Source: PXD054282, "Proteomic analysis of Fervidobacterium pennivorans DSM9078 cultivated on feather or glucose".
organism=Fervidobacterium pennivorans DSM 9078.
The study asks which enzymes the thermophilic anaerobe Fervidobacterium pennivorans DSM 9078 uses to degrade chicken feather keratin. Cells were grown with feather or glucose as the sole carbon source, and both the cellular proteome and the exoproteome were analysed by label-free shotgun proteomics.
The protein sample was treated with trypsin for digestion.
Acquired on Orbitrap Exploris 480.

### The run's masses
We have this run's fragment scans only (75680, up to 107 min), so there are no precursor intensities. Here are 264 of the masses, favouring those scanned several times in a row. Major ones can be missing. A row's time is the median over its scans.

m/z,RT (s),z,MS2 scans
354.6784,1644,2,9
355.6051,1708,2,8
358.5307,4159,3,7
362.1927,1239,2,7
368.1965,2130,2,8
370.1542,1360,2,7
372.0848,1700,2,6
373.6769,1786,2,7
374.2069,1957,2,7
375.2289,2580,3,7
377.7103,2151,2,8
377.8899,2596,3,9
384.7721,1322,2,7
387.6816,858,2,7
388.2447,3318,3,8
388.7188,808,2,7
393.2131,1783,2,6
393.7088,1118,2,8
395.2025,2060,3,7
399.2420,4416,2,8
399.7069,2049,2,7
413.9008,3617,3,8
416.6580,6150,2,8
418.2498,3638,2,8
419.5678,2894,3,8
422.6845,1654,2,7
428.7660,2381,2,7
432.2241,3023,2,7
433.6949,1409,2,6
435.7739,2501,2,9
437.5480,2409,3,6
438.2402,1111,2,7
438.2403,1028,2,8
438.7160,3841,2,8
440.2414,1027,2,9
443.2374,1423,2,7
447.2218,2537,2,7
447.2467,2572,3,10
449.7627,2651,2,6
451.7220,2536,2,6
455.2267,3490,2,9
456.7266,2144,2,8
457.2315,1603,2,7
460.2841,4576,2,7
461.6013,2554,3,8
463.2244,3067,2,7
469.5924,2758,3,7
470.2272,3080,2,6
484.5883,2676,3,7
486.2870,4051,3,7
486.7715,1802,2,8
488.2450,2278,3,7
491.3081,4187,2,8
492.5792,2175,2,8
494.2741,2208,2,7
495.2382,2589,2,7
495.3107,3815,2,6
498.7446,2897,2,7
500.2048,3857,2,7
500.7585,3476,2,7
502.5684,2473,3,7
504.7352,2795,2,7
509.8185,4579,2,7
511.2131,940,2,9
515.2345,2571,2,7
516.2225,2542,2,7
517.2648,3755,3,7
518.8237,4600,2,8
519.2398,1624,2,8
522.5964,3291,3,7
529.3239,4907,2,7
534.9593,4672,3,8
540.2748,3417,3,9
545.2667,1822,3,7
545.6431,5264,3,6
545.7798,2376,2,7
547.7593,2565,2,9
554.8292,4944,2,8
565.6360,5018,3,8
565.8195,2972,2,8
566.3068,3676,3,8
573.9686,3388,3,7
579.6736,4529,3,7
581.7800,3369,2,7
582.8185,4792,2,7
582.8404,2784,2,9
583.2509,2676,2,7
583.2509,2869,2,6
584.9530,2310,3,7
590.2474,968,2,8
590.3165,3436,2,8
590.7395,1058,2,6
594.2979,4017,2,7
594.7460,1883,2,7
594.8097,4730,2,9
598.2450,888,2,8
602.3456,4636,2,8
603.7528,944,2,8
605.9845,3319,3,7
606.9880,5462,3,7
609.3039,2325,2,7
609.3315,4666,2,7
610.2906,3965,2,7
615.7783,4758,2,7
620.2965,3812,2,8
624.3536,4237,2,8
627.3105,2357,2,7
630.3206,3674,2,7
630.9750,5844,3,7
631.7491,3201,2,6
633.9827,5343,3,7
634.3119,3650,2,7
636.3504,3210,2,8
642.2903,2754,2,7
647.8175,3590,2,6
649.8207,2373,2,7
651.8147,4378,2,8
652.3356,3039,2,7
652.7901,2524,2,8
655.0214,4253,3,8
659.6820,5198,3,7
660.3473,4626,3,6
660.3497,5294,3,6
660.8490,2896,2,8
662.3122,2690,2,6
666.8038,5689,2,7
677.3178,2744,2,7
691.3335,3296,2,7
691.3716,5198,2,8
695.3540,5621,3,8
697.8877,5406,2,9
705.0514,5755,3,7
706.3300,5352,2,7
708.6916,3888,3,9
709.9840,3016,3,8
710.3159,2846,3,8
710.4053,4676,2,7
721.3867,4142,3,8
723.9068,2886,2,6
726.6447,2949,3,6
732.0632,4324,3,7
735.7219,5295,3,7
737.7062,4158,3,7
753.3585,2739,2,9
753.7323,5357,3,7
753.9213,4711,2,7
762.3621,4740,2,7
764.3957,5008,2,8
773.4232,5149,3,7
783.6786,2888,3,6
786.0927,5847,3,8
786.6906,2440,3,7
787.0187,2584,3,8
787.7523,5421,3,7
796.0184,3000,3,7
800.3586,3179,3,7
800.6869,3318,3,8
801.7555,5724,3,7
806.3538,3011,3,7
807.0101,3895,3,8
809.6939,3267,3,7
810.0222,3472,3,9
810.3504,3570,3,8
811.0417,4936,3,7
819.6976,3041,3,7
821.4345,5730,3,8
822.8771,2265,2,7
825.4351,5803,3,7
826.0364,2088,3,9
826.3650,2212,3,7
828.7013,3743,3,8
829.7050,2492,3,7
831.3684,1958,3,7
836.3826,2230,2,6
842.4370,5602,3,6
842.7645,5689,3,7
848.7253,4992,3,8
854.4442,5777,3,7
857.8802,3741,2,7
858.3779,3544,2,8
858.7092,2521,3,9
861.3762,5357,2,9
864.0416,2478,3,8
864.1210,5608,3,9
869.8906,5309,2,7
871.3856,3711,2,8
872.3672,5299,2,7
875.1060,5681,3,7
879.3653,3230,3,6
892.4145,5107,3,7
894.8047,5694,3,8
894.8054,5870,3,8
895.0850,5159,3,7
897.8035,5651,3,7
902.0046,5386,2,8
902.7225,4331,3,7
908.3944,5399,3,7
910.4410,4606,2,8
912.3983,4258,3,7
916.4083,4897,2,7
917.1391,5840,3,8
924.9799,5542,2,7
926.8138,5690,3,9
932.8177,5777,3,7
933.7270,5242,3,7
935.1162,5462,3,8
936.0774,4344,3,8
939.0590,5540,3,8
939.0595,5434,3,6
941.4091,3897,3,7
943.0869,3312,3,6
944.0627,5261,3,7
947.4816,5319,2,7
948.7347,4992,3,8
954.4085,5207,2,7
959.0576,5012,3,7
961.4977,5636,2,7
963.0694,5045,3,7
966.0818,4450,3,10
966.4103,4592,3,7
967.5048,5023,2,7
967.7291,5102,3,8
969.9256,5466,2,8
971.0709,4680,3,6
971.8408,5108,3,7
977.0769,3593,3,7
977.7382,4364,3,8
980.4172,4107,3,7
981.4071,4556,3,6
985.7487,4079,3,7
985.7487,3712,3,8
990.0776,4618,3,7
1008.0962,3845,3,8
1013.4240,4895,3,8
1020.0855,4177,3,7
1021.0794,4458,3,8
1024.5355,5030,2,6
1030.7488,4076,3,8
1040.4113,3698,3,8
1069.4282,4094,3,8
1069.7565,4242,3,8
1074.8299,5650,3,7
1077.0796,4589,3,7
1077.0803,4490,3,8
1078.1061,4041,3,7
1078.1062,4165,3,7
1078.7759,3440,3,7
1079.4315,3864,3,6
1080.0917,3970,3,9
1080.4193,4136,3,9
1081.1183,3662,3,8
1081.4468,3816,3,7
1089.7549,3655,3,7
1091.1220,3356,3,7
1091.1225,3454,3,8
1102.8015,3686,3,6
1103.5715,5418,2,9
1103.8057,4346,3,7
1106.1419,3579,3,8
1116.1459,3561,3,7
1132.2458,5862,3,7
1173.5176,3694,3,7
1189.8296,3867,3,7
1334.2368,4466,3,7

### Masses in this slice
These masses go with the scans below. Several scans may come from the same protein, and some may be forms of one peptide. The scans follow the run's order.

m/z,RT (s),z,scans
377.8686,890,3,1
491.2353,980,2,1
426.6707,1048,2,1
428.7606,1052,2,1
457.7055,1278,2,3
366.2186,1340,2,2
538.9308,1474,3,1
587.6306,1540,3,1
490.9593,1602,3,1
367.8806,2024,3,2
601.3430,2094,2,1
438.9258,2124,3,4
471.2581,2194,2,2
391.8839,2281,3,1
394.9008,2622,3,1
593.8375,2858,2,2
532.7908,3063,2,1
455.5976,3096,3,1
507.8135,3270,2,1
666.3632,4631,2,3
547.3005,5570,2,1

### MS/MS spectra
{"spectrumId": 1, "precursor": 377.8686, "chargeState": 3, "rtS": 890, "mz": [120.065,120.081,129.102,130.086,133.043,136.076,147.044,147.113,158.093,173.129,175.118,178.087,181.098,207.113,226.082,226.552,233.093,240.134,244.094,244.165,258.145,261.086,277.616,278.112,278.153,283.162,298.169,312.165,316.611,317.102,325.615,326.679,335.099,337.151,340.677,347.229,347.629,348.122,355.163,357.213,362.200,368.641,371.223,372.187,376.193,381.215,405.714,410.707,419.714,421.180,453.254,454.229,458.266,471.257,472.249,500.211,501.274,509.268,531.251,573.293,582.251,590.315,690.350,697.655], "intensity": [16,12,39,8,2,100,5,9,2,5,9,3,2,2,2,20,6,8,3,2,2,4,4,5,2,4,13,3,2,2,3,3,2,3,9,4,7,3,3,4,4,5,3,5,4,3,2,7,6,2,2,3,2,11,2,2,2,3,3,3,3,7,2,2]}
Ions assigned: y1 +K at 147.11 | y3 +SF at 381.22 | y5 +GA at 509.27 | b5++ at 312.17 | b6++ +G at 340.68 | b7++ +A at 376.19 | b8++ +S at 419.71 | y1-H2O at 129.10 | y1-NH3 at 130.09 | b8-H2O++ at 410.71 | a2 at 173.13 | p-NH3+++ at 372.19 | imm(F) at 120.08
Plausible peptides:
1. SLREHGASFK, probable, 95%
From: SsrA-binding protein (smpB, H9U9N1)

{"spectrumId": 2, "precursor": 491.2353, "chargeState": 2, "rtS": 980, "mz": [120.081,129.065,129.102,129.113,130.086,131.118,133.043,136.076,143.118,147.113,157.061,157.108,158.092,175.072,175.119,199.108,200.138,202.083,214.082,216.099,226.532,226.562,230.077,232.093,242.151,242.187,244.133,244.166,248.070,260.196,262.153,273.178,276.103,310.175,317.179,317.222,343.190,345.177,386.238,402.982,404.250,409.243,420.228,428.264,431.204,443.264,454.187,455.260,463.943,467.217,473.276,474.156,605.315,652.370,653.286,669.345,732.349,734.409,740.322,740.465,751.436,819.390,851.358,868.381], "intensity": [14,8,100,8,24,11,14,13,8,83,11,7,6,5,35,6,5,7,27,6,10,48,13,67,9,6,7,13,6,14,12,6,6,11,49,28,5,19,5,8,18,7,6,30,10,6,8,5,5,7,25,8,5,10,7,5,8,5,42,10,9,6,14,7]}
Ions assigned: y1 +R at 175.12 | y3 +YE at 467.22 | y5 +GE at 653.29 | y6 +S at 740.32 | y7 +Q at 868.38 | b2 +IQ at 242.15 | y1-H2O at 157.11 | y1-NH3 at 158.09 | y7-NH3 at 851.36 | imm(R) at 129.11 | imm(Y) at 136.08
Plausible peptides:
1. IQSGEYER, likely, 80%
2. none of these, unlikely, 20%
From: Sugar-phosphate isomerase, RpiB/LacA/LacB family (Ferpe_1229, H9UCS4), if the peptide is right

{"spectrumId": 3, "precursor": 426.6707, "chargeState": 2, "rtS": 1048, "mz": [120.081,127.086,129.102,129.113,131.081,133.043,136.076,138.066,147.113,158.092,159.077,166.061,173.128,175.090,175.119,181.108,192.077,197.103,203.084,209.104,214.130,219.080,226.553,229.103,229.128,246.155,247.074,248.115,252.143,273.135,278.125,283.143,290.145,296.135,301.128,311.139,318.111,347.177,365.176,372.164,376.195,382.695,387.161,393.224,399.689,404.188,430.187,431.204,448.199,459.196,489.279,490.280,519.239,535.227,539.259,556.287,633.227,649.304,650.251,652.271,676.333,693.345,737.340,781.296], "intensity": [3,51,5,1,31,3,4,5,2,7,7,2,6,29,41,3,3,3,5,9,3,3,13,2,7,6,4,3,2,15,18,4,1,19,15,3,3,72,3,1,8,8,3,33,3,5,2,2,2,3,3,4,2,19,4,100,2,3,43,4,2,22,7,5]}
Ions assigned: y1 +R at 175.12 | y2 +D at 290.15 | y3 +N at 404.19 | y4 +M at 535.23 | y5 +D at 650.25 | y6 +M at 781.30 | b2 +AM at 203.08 | b3 +D at 318.11 | y1-NH3 at 158.09 | y3-NH3 at 387.16 | y5-NH3 at 633.23 | a2 at 175.09 | imm(R) at 129.11
Plausible peptides:
1. AMDMNDR, confident, 99%
From: Formate--tetrahydrofolate ligase (fhs, H9UD42)

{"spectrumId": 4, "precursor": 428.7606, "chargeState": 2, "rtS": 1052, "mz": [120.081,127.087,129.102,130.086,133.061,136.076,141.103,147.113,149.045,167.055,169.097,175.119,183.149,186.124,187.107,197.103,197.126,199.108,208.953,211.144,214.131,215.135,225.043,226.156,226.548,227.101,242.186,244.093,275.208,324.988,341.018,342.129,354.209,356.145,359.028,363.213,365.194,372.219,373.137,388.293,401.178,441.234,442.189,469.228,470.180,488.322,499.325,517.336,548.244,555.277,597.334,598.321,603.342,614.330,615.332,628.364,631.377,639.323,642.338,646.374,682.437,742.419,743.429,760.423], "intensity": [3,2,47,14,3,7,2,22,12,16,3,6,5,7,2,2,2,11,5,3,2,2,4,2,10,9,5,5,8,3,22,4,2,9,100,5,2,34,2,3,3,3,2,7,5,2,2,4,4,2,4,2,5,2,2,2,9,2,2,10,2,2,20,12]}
Ions assigned: y1 +K at 147.11 | y2 +K at 275.21 | y3 +I at 388.29 | y4 +E at 517.34 | y5 +E at 646.37 | y6 +P at 743.43 | y6++ at 372.22 | b2 +LP at 211.14 | b4 +EE at 469.23 | y1-H2O at 129.10 | y1-NH3 at 130.09 | y4-H2O at 499.33 | y5-H2O at 628.36 | y6-H2O++ at 363.21 | a2 at 183.15 | a4 at 441.23 | int(PEE) at 356.15
Plausible peptides:
1. LPEEIKK, probable, 90%
From: Ketoreductase domain-containing protein (Ferpe_0886, H9UBV5)

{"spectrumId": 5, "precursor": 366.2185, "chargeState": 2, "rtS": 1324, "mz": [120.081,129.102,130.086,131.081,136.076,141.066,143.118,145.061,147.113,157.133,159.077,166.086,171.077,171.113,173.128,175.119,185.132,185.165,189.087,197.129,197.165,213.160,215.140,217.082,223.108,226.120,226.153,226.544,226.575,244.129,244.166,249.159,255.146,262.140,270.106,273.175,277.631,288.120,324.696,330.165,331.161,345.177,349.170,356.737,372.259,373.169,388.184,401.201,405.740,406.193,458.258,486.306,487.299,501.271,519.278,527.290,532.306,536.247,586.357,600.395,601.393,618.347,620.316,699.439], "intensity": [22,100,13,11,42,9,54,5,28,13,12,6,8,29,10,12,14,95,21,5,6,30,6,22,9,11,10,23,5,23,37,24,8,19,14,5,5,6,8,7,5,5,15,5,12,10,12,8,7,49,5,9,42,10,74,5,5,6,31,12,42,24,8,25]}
Ions assigned: y1 +K at 147.11 | y2 +D at 262.14 | y3 +S at 349.17 | y4 +G at 406.19 | y5 +I at 519.28 | y6 +V at 618.35 | b2 +IV at 213.16 | y1-H2O at 129.10 | y1-NH3 at 130.09 | y2-H2O at 244.13 | y3-H2O at 331.16 | y4-H2O at 388.18 | y5-H2O at 501.27 | a2 at 185.17 | int(IGSD) at 373.17
Plausible peptides:
1. IVIGSDK, confident, 98%
From: Sugar-phosphate isomerase, RpiB/LacA/LacB family (Ferpe_1229, H9UCS4)
Looks chimeric with: IASELVDKPK (3+, m/z 367.22): y2 at 244.17 | y3 at 372.26 | b4 at 401.20 | y5 at 586.36 | y6 at 699.44

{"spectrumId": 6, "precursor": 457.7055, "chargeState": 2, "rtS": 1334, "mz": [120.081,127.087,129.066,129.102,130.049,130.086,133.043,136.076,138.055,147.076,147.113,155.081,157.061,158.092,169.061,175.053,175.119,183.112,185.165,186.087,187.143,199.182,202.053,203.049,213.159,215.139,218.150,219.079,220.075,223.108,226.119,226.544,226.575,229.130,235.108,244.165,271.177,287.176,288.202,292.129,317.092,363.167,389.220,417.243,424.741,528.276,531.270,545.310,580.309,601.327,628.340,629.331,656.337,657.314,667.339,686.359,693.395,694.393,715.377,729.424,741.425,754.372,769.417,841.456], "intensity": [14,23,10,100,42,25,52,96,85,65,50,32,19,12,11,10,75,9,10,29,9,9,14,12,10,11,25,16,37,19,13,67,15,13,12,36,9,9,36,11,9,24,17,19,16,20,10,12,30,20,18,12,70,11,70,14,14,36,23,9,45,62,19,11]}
Ions assigned: y1 +R at 175.12 | y2 +I at 288.20 | y3 +E at 417.24 | y4 +Y at 580.31 | y5 +S at 667.34 | y6 +S at 754.37 | y1-NH3 at 158.09 | y2-NH3 at 271.18 | b3-H2O at 317.09 | a1 at 133.04 | a2 at 220.08 | imm(Y) at 136.08
Plausible peptides:
1. C(+57.02)SSYEIR, confident, 99%
From: Mg chelatase-related protein (Ferpe_0865, H9UBT6)

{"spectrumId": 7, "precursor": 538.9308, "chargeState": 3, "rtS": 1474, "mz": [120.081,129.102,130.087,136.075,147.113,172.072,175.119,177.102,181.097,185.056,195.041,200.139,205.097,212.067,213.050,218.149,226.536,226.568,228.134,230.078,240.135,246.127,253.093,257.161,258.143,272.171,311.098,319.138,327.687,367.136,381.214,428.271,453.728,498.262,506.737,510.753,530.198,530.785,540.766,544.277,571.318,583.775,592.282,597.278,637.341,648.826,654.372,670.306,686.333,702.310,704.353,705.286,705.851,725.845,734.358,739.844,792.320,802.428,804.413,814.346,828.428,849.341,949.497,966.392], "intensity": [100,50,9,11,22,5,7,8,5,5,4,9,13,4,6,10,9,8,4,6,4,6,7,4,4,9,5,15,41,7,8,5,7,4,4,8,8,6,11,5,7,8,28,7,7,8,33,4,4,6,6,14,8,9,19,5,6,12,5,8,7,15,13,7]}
Ions assigned: y1 +R at 175.12 | y2 +P at 272.17 | y3 +R at 428.27 | y5 +PE at 654.37 | y5++ at 327.69 | y7++ +HD at 453.73 | y8++ +N at 510.75 | y9++ +Y at 592.28 | y10++ +I at 648.83 | y11++ +N at 705.85 | y12++ +G at 734.36 | b2 +FG at 205.10 | b3 +N at 319.14 | y5-NH3 at 637.34 | y9-NH3++ at 583.78 | y12-NH3++ at 725.85 | a2 at 177.10 | int(GN) at 172.07 | int(NI-CO) at 200.14 | int(NI) at 228.13 | int(HD) at 253.09 | int(NHD) at 367.14 | int(YNHD) at 530.20 | imm(F) at 120.08 | imm(Y) at 136.08
Plausible peptides:
1. FGNIYNHDPERPR, confident, 99%
From: SsrA-binding protein (smpB, H9U9N1)

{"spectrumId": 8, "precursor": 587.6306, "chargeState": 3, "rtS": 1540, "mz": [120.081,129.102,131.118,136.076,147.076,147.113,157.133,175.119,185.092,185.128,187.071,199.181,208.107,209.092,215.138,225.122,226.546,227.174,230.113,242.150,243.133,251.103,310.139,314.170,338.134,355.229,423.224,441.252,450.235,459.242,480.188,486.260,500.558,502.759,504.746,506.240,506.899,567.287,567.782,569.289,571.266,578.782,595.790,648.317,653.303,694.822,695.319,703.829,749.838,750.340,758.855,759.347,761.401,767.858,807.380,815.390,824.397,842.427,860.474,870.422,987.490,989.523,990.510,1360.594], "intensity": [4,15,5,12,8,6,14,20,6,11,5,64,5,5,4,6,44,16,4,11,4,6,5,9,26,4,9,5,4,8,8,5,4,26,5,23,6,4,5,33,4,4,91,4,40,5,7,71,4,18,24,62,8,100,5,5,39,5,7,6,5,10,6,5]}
Ions assigned: y1 +R at 175.12 | y7++ at 459.24 | y8++ +S at 502.76 | y9++ +E at 567.29 | y10++ +G at 595.79 | y11++ +D at 653.30 | y12++ +T at 703.83 | y13++ +Q at 767.86 | y14++ +L at 824.40 | b2 +IL at 227.17 | b3 +Q at 355.23 | y7-H2O++ at 450.24 | y8-NH3 at 987.49 | y12-H2O++ at 694.82 | y12-NH3++ at 695.32 | y13-H2O++ at 758.86 | y13-NH3++ at 759.35 | y14-H2O++ at 815.39 | a2 at 199.18 | int(GE) at 187.07 | int(QT) at 230.11 | int(LQ) at 242.15
Plausible peptides:
1. ILQTDGESSEQIRER, confident, 99%
From: Mg chelatase-related protein (Ferpe_0865, H9UBT6)

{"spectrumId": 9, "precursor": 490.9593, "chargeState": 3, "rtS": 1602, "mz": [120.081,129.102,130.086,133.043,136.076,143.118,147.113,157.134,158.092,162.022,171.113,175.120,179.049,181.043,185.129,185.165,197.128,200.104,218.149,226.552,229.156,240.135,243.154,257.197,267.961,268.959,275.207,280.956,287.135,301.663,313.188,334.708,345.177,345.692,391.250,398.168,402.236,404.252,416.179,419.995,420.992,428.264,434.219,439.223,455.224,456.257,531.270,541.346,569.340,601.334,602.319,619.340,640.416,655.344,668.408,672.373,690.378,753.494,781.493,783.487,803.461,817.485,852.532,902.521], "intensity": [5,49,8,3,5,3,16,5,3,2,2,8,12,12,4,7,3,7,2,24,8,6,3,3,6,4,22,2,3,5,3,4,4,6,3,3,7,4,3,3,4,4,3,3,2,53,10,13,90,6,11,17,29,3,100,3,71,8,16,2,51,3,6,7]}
Ions assigned: y1 +K at 147.11 | y2 +K at 275.21 | y3 +E at 404.25 | y5 +QS at 619.34 | y6 +A at 690.38 | y6++ at 345.69 | y7 +I at 803.46 | y7++ at 402.24 | y8 +V at 902.52 | b4 at 456.26 | b5 +I at 569.34 | b6 +V at 668.41 | b6++ at 334.71 | b7 +I at 781.49 | b7++ at 391.25 | b8 +A at 852.53 | y1-H2O at 129.10 | y1-NH3 at 130.09 | y2-H2O at 257.20 | y5-NH3 at 602.32 | y5-NH3++ at 301.66 | y6-H2O at 672.37 | a4 at 428.26 | a5 at 541.35 | a6 at 640.42 | a7 at 753.49 | int(IG-CO) at 143.12 | int(IA-CO) at 157.13 | int(IG) at 171.11 | int(IA) at 185.13 | int(AQ) at 200.10 | int(AQS) at 287.14 | int(IAQ) at 313.19 | int(SEK) at 345.18 | int(AQSE) at 416.18
Plausible peptides:
1. RIGEIVIAQSEKK, confident, 99%
From: Formate--tetrahydrofolate ligase (fhs, H9UD42)

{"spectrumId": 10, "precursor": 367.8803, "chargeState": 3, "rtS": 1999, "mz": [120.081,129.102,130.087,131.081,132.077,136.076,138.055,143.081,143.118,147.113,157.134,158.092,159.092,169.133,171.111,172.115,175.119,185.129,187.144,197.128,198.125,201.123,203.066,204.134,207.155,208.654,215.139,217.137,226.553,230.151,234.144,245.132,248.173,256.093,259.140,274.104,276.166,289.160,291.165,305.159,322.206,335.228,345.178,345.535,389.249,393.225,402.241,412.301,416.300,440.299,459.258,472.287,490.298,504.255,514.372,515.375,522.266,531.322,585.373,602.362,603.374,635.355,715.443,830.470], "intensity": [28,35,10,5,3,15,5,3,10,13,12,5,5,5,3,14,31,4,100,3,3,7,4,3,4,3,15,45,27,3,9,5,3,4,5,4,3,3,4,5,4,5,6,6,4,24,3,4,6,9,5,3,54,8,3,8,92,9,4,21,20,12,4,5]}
Ions assigned: y1 +R at 175.12 | y3 +LK at 416.30 | y3++ at 208.65 | y4 +D at 531.32 | y5 +A at 602.36 | y6 +I at 715.44 | y7 +D at 830.47 | y8++ +S at 459.26 | b2 +LA at 185.13 | y1-NH3 at 158.09 | a2 at 157.13
Plausible peptides:
1. LASDIADLKR, probable, 90%
From: Formate--tetrahydrofolate ligase (fhs, H9UD42)

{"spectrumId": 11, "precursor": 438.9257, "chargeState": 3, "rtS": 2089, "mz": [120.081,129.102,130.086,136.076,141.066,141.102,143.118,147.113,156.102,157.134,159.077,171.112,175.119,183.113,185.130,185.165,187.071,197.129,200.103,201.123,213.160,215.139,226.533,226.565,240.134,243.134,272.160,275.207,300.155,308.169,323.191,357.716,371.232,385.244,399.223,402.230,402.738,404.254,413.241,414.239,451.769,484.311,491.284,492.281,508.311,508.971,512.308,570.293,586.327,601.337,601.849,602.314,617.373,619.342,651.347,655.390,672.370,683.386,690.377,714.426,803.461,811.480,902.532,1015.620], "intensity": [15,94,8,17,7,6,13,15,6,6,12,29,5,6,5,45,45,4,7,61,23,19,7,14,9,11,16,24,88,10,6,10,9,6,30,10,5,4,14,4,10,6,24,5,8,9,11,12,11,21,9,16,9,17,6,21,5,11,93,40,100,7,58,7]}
Compared with scan 9, the neutral mass is about 156.10 Da lighter. The peaks in common include that scan's y1, y2, y3, y5, y6, y7, y7++ and y8. Moved by the same mass: that scan's b4 to 300.16 (b3 here), b5 to 413.24 (b4 here), b6 to 512.31 (b5 here).
Ions assigned: y1 +K at 147.11 | y2 +K at 275.21 | y3 +E at 404.25 | y4 +S at 491.28 | y5 +Q at 619.34 | y6 +A at 690.38 | y7 +I at 803.46 | y7++ at 402.23 | y8 +V at 902.53 | y8++ at 451.77 | y9 +I at 1015.62 | y9++ at 508.31 | y11++ +GE at 601.34 | b2 +IG at 171.11 | b3 +E at 300.16 | b4 +I at 413.24 | b5 +V at 512.31 | y1-H2O at 129.10 | y1-NH3 at 130.09 | y5-NH3 at 602.31 | y6-H2O at 672.37 | a2 at 143.12 | a3 at 272.16 | a4 at 385.24 | a5 at 484.31 | int(IA-CO) at 157.13 | int(GE-CO) at 159.08 | int(IA) at 185.13 | int(IV-CO) at 185.17 | int(GE) at 187.07 | int(AQ) at 200.10 | int(IV) at 213.16 | int(EI-CO) at 215.14 | int(EI) at 243.13 | int(GEIV) at 399.22
Plausible peptides:
1. IGEIVIAQSEKK, confident, 99%
From: Formate--tetrahydrofolate ligase (fhs, H9UD42)

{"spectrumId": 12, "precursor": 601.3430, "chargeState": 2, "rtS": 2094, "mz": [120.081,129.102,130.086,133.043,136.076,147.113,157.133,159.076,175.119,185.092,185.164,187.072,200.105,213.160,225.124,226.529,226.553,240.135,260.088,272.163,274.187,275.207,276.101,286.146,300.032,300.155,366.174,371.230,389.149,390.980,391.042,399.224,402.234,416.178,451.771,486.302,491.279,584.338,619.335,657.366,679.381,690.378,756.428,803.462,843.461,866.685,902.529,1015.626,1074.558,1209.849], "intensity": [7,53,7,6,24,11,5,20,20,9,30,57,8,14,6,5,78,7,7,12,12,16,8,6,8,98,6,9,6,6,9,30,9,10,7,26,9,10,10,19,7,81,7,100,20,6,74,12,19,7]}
Against scan 11, this peptide measures about 113.08 Da lighter. The peaks in common include scan 11's y2, y4, y5, y6, y7, y7++, y8 and y8++. Moved by the same mass: scan 11's b3 to 187.07 (b2 here), b4 to 300.16 (b3 here), b5 to 399.22 (b4 here).
Ions assigned: y1 +K at 147.11 | y2 +K at 275.21 | y4 +SE at 491.28 | y5 +Q at 619.34 | y6 +A at 690.38 | y7 +I at 803.46 | y7++ at 402.23 | y8 +V at 902.53 | y8++ at 451.77 | b2 +GE at 187.07 | b3 +I at 300.16 | b4 +V at 399.22 | y1-H2O at 129.10 | y1-NH3 at 130.09 | a2 at 159.08 | a3 at 272.16 | a4 at 371.23 | int(IV-CO) at 185.16 | int(AQ) at 200.11 | int(IV) at 213.16 | int(AQSE) at 416.18
Plausible peptides:
1. GEIVIAQSEKK, confident, 99%
From: Formate--tetrahydrofolate ligase (fhs, H9UD42)

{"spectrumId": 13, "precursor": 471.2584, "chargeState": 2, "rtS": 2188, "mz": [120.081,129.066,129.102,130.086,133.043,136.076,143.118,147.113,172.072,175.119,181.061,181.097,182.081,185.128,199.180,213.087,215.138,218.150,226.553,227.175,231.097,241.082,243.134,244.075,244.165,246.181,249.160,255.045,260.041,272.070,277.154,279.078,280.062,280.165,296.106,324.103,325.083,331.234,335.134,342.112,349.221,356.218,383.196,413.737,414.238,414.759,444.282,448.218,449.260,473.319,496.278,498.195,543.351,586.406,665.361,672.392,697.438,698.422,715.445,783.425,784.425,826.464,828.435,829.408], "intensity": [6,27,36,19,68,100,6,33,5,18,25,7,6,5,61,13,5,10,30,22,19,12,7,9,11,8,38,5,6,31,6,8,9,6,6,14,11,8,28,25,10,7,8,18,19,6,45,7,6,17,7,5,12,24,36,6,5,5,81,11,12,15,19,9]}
Ions assigned: y1 +K at 147.11 | y2 +A at 218.15 | y3 +I at 331.23 | y6 +GNY at 665.36 | b2 +LY at 277.15 | b4 +GN at 448.22 | y1-H2O at 129.10 | y1-NH3 at 130.09 | a2 at 249.16 | int(YGN) at 335.13 | int(YGNY) at 498.20 | imm(Y) at 136.08
Plausible peptides:
1. LYGNYIAK, confident, 99%
From: Formate--tetrahydrofolate ligase (fhs, H9UD42)
Looks chimeric with: LIELAVKR (2+, m/z 471.31): y1 at 175.12 | b2 at 227.18 | b3 at 356.22 | y4 at 473.32 | y5 at 586.41 | y6 at 715.45

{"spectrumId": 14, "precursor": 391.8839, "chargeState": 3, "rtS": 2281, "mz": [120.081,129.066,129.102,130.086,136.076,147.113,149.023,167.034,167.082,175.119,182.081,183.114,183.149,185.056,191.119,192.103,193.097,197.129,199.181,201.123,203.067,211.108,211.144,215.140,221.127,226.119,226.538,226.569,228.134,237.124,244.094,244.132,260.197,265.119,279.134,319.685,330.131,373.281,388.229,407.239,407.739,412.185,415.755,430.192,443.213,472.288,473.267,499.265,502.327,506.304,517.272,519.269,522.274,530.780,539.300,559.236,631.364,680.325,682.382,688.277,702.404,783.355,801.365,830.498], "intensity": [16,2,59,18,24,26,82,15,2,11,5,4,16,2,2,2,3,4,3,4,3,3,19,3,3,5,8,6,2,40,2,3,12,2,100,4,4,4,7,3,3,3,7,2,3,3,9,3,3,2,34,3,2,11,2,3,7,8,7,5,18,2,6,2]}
Ions assigned: y1 +K at 147.11 | y2 +L at 260.20 | y3 +I at 373.28 | y4 +E at 502.33 | y5 +E at 631.36 | y6 +A at 702.40 | y7 +K at 830.50 | y7++ at 415.76 | y8++ +D at 473.27 | y9++ +D at 530.78 | b7 at 801.37 | y1-H2O at 129.10 | y1-NH3 at 130.09 | y7-NH3++ at 407.24 | b2-H2O at 211.11 | b7-H2O at 783.36 | a2 at 201.12 | y7-NH3++ iso1 at 407.74
Plausible peptides:
1. LDDKAEEILK, confident, 99%
From: Mg chelatase-related protein (Ferpe_0865, H9UBT6)

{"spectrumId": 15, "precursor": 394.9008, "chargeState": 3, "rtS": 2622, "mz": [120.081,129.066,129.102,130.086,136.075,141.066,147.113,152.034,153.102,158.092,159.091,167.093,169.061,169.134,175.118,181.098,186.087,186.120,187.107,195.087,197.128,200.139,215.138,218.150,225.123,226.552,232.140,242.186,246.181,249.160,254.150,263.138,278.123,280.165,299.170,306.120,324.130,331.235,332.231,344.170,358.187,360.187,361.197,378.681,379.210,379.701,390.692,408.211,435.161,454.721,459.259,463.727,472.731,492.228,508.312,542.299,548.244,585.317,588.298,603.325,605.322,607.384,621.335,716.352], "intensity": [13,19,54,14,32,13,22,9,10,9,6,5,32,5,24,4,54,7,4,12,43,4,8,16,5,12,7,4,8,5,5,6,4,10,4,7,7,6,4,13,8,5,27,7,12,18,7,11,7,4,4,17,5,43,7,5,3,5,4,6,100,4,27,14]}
Relative to scan 13, the neutral mass is about 241.18 Da heavier. The peaks in common include scan 13's y1, y2 and y3.
Ions assigned: y1 +K at 147.11 | y2 +A at 218.15 | y3 +I at 331.24 | b2 +LK at 242.19 | y1-H2O at 129.10 | y1-NH3 at 130.09 | y2-H2O at 200.14 | b3-H2O++ at 169.13 | imm(Y) at 136.08
Plausible peptides:
1. LKLYGNYIAK, probable, 90%
From: Formate--tetrahydrofolate ligase (fhs, H9UD42)

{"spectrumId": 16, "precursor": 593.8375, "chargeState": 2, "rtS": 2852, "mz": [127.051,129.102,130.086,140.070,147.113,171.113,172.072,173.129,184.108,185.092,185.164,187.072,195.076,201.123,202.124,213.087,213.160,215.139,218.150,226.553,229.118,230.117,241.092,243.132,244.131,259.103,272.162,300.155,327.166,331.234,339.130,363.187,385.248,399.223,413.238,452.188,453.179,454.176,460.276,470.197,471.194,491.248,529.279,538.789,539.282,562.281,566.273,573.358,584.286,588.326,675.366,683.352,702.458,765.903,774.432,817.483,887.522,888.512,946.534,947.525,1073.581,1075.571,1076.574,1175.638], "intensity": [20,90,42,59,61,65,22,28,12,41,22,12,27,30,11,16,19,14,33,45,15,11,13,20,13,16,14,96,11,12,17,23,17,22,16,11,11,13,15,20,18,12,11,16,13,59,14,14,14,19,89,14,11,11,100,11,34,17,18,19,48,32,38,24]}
Against scan 11, this peptide measures about 128.09 Da lighter. Shared peaks include that scan's b2, b3, b4 and y1. Shifted by that mass: scan 11's y4 to 363.19 (y3 here), y5 to 491.25 (y4 here), y6 to 562.28 (y5 here), y7 to 675.37 (y6 here), y8 to 774.43 (y7 here).
Ions assigned: y1 +K at 147.11 | y3 +SE at 363.19 | y4 +Q at 491.25 | y5 +A at 562.28 | y6 +I at 675.37 | y7 +V at 774.43 | y8 +I at 887.52 | y10 +GE at 1073.58 | b2 +IG at 171.11 | b3 +E at 300.16 | b4 +I at 413.24 | y1-H2O at 129.10 | y1-NH3 at 130.09 | a3 at 272.16 | int(GEIV) at 399.22
Plausible peptides:
1. IGEIVIAQSEK, confident, 99%
From: Formate--tetrahydrofolate ligase (fhs, H9UD42)

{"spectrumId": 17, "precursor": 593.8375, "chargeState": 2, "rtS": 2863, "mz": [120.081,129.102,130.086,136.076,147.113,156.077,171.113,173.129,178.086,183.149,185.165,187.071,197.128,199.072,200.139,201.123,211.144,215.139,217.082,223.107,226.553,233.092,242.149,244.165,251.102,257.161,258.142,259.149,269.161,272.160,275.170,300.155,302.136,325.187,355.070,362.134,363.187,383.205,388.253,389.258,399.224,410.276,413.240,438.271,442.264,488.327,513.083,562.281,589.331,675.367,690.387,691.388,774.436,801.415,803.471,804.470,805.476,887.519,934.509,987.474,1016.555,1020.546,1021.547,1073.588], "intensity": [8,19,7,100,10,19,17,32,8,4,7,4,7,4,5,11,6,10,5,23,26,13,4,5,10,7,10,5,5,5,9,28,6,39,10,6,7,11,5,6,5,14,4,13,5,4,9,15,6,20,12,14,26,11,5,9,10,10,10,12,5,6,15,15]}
Same precursor as scan 16 and at about the same time. The peaks in common include scan 16's b4, y1, y3, y5, y6, y7, y8 and y10.
Ions assigned: y1 +K at 147.11 | y3 +SE at 363.19 | y5 +AQ at 562.28 | y6 +I at 675.37 | y7 +V at 774.44 | y8 +I at 887.52 | y9 +E at 1016.56 | y10 +G at 1073.59 | b2 +IG at 171.11 | b3 +E at 300.16 | b4 +I at 413.24 | y1-H2O at 129.10 | y1-NH3 at 130.09 | y2-H2O at 258.14 | a3 at 272.16 | int(GEIV) at 399.22
Plausible peptides:
1. IGEIVIAQSEK, confident, 99%
From: Formate--tetrahydrofolate ligase (fhs, H9UD42)

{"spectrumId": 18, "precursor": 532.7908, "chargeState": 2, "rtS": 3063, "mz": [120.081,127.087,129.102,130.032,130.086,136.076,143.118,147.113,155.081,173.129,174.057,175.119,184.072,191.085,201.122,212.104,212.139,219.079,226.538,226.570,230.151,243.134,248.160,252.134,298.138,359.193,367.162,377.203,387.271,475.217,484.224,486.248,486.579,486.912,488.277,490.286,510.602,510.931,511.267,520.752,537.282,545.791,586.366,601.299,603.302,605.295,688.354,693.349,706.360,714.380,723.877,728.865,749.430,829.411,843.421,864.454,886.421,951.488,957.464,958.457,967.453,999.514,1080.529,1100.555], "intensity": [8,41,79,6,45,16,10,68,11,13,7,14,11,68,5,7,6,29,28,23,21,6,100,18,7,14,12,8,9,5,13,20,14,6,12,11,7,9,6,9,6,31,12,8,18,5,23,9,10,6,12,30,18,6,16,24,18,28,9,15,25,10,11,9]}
Ions assigned: y1 +R at 175.12 | y3 +LV at 387.27 | y5 +AQ at 586.37 | y6 +Y at 749.43 | y7 +D at 864.45 | y8 +S at 951.49 | b2 +LS at 201.12 | b3-H2O at 298.14 | a2 at 173.13 | imm(Y) at 136.08
Plausible peptides:
1. LSDYAQLVR, probable, 90%
From: Arabinose efflux permease family protein (Ferpe_1427, H9UDA5)

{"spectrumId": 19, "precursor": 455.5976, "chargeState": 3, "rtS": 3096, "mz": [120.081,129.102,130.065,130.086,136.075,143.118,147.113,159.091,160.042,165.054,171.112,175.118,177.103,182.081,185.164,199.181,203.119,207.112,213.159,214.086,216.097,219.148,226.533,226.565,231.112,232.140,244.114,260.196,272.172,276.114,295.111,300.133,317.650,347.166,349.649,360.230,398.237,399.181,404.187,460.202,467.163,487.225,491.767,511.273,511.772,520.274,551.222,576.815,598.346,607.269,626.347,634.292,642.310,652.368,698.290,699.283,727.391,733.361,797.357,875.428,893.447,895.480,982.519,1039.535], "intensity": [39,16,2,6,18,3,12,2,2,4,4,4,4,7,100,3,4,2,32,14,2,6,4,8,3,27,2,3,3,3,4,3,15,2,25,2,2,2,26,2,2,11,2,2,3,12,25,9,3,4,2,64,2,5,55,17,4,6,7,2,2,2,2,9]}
Relative to scan 5, the neutral mass is about 633.35 Da heavier. Shared peaks include that scan's b2 and y1. Moved by the same mass: scan 5's y2 to 895.48 (y8 here), y3 to 982.52 (y9 here), y4 to 1039.54 (y10 here).
Ions assigned: y1 +K at 147.11 | y2 +L at 260.20 | y6 at 652.37 | y8 +DK at 895.48 | y9 +S at 982.52 | y9++ at 491.77 | y10 +G at 1039.54 | y10++ at 520.27 | y11++ +I at 576.82 | y12++ +V at 626.35 | b2 +IV at 213.16 | y1-H2O at 129.10 | y1-NH3 at 130.09 | y10-H2O++ at 511.27 | a2 at 185.16 | imm(F) at 120.08
Plausible peptides:
1. IVIGSDKSGFTLK, confident, 99%
From: Sugar-phosphate isomerase, RpiB/LacA/LacB family (Ferpe_1229, H9UCS4)
Looks chimeric with: LVFM(+15.99)GDGR (2+, m/z 455.73): y1 at 175.12 | y2 at 232.14 | y3 at 347.17 | b3 at 360.23 | y4 at 404.19 | y5 at 551.22 | y6 at 698.29 | y7 at 797.36

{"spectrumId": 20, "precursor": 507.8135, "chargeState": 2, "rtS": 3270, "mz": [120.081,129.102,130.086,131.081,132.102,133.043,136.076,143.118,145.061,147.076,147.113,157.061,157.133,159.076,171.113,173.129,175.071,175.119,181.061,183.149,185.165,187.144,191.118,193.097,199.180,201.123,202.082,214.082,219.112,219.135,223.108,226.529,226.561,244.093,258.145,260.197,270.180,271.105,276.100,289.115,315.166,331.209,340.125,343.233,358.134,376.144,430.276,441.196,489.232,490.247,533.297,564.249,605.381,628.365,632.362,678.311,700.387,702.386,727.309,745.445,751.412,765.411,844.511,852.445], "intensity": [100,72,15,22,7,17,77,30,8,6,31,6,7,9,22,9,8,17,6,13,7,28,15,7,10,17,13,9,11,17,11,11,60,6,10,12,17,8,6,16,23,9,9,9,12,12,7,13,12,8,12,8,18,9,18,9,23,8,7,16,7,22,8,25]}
Ions assigned: y1 +K at 147.11 | y5 at 533.30 | y6 +V at 632.36 | y7 +L at 745.45 | y8 +V at 844.51 | b2 +GI at 171.11 | b3 +V at 270.18 | y1-H2O at 129.10 | y1-NH3 at 130.09 | y5-H2O++ at 258.15 | a2 at 143.12
Plausible peptides:
1. GIVLVGTEVK, confident, 99%
From: SsrA-binding protein (smpB, H9U9N1)

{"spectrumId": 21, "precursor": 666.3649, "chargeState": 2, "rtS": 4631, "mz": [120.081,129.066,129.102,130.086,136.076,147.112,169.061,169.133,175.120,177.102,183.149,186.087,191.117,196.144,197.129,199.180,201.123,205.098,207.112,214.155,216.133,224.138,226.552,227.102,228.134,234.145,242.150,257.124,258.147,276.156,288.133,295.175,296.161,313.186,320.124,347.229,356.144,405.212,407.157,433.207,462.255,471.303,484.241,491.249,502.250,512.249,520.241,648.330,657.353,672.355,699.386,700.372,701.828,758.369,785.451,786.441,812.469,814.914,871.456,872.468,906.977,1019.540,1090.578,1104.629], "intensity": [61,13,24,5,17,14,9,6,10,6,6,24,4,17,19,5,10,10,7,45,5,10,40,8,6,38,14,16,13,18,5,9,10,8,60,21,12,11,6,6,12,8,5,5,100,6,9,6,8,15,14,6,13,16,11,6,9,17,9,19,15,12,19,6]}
Ions assigned: y1 +K at 147.11 | y2 +E at 276.16 | y4 +PE at 502.25 | y6 +GI at 672.36 | y8 +SL at 872.47 | y9 +F at 1019.54 | y10 +A at 1090.58 | b2 +QI at 242.15 | b3 +A at 313.19 | y1-H2O at 129.10 | y1-NH3 at 130.09 | y2-H2O at 258.15 | y4-H2O at 484.24 | b2-H2O at 224.14 | b3-H2O at 295.18 | b3-NH3 at 296.16 | b7-H2O at 699.39 | b7-NH3 at 700.37 | b8-H2O at 812.47 | a2 at 214.16 | p-H2O++ at 657.35 | int(SL) at 201.12 | int(PE) at 227.10 | int(PEE) at 356.14 | int(FSLG) at 405.21 | imm(F) at 120.08
Plausible peptides:
1. QIAFSLGIPEEK, confident, 99%
From: Formate--tetrahydrofolate ligase (fhs, H9UD42)

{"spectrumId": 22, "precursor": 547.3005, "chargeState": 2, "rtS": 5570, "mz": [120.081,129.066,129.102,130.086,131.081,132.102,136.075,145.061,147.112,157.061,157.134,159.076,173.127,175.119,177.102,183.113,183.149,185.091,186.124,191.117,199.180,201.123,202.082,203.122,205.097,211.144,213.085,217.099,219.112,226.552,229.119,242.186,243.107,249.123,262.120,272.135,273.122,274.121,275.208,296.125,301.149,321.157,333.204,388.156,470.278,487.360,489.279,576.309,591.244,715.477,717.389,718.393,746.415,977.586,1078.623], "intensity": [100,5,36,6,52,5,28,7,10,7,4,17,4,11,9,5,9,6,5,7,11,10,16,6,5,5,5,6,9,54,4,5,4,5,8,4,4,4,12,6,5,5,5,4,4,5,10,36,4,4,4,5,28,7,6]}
Ions assigned: no assignments
Plausible peptides: not identified

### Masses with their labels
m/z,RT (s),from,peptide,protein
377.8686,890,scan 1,SLREHGASFK,smpB
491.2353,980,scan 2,IQSGEYER (uncertain),"Sugar-phosphate isomerase, RpiB/LacA/LacB family (H9UCS4), if the peptide is right"
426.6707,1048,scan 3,AMDMNDR,fhs
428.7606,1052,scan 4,LPEEIKK,Ketoreductase domain-containing protein (H9UBV5)
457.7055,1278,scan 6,C(+57.02)SSYEIR,Mg chelatase-related protein (H9UBT6)
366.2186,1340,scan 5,IVIGSDK,"Sugar-phosphate isomerase, RpiB/LacA/LacB family (H9UCS4)"
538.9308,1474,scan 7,FGNIYNHDPERPR,smpB
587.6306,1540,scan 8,ILQTDGESSEQIRER,Mg chelatase-related protein (H9UBT6)
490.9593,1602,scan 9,RIGEIVIAQSEKK,fhs
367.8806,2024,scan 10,LASDIADLKR,fhs
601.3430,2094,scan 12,GEIVIAQSEKK,fhs
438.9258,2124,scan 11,IGEIVIAQSEKK,fhs
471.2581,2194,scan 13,LYGNYIAK,fhs
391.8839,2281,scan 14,LDDKAEEILK,Mg chelatase-related protein (H9UBT6)
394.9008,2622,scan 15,LKLYGNYIAK,fhs
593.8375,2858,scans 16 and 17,IGEIVIAQSEK,fhs
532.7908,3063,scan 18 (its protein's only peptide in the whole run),LSDYAQLVR,Arabinose efflux permease family protein (H9UDA5) (rests on one peptide)
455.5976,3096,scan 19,IVIGSDKSGFTLK,"Sugar-phosphate isomerase, RpiB/LacA/LacB family (H9UCS4)"
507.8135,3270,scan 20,GIVLVGTEVK,smpB
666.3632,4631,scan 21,QIAFSLGIPEEK,fhs
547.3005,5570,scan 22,no label,-

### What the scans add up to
- Scans 1, 7 and 20: 3 peptides of SsrA-binding protein (smpB, H9U9N1). These scans cover residues 23-42 and 65-77 of its 147 residues.
- Scans 3, 9, 10, 11, 12, 13, 15, 16, 17 and 21: 9 peptides of Formate--tetrahydrofolate ligase (fhs, H9UD42). These scans cover residues 18-39, 168-174 and 210-232 of its 555 residues.
- Scans 5 and 19: 2 peptides of Sugar-phosphate isomerase, RpiB/LacA/LacB family (Ferpe_1229, H9UCS4). These scans cover residues 6-18 of its 160 residues. Scan 2 may belong here too.
- Scans 6, 8 and 14: 3 peptides of Mg chelatase-related protein (Ferpe_0865, H9UBT6). These scans cover residues 358-364, 396-410 and 444-453 of its 507 residues.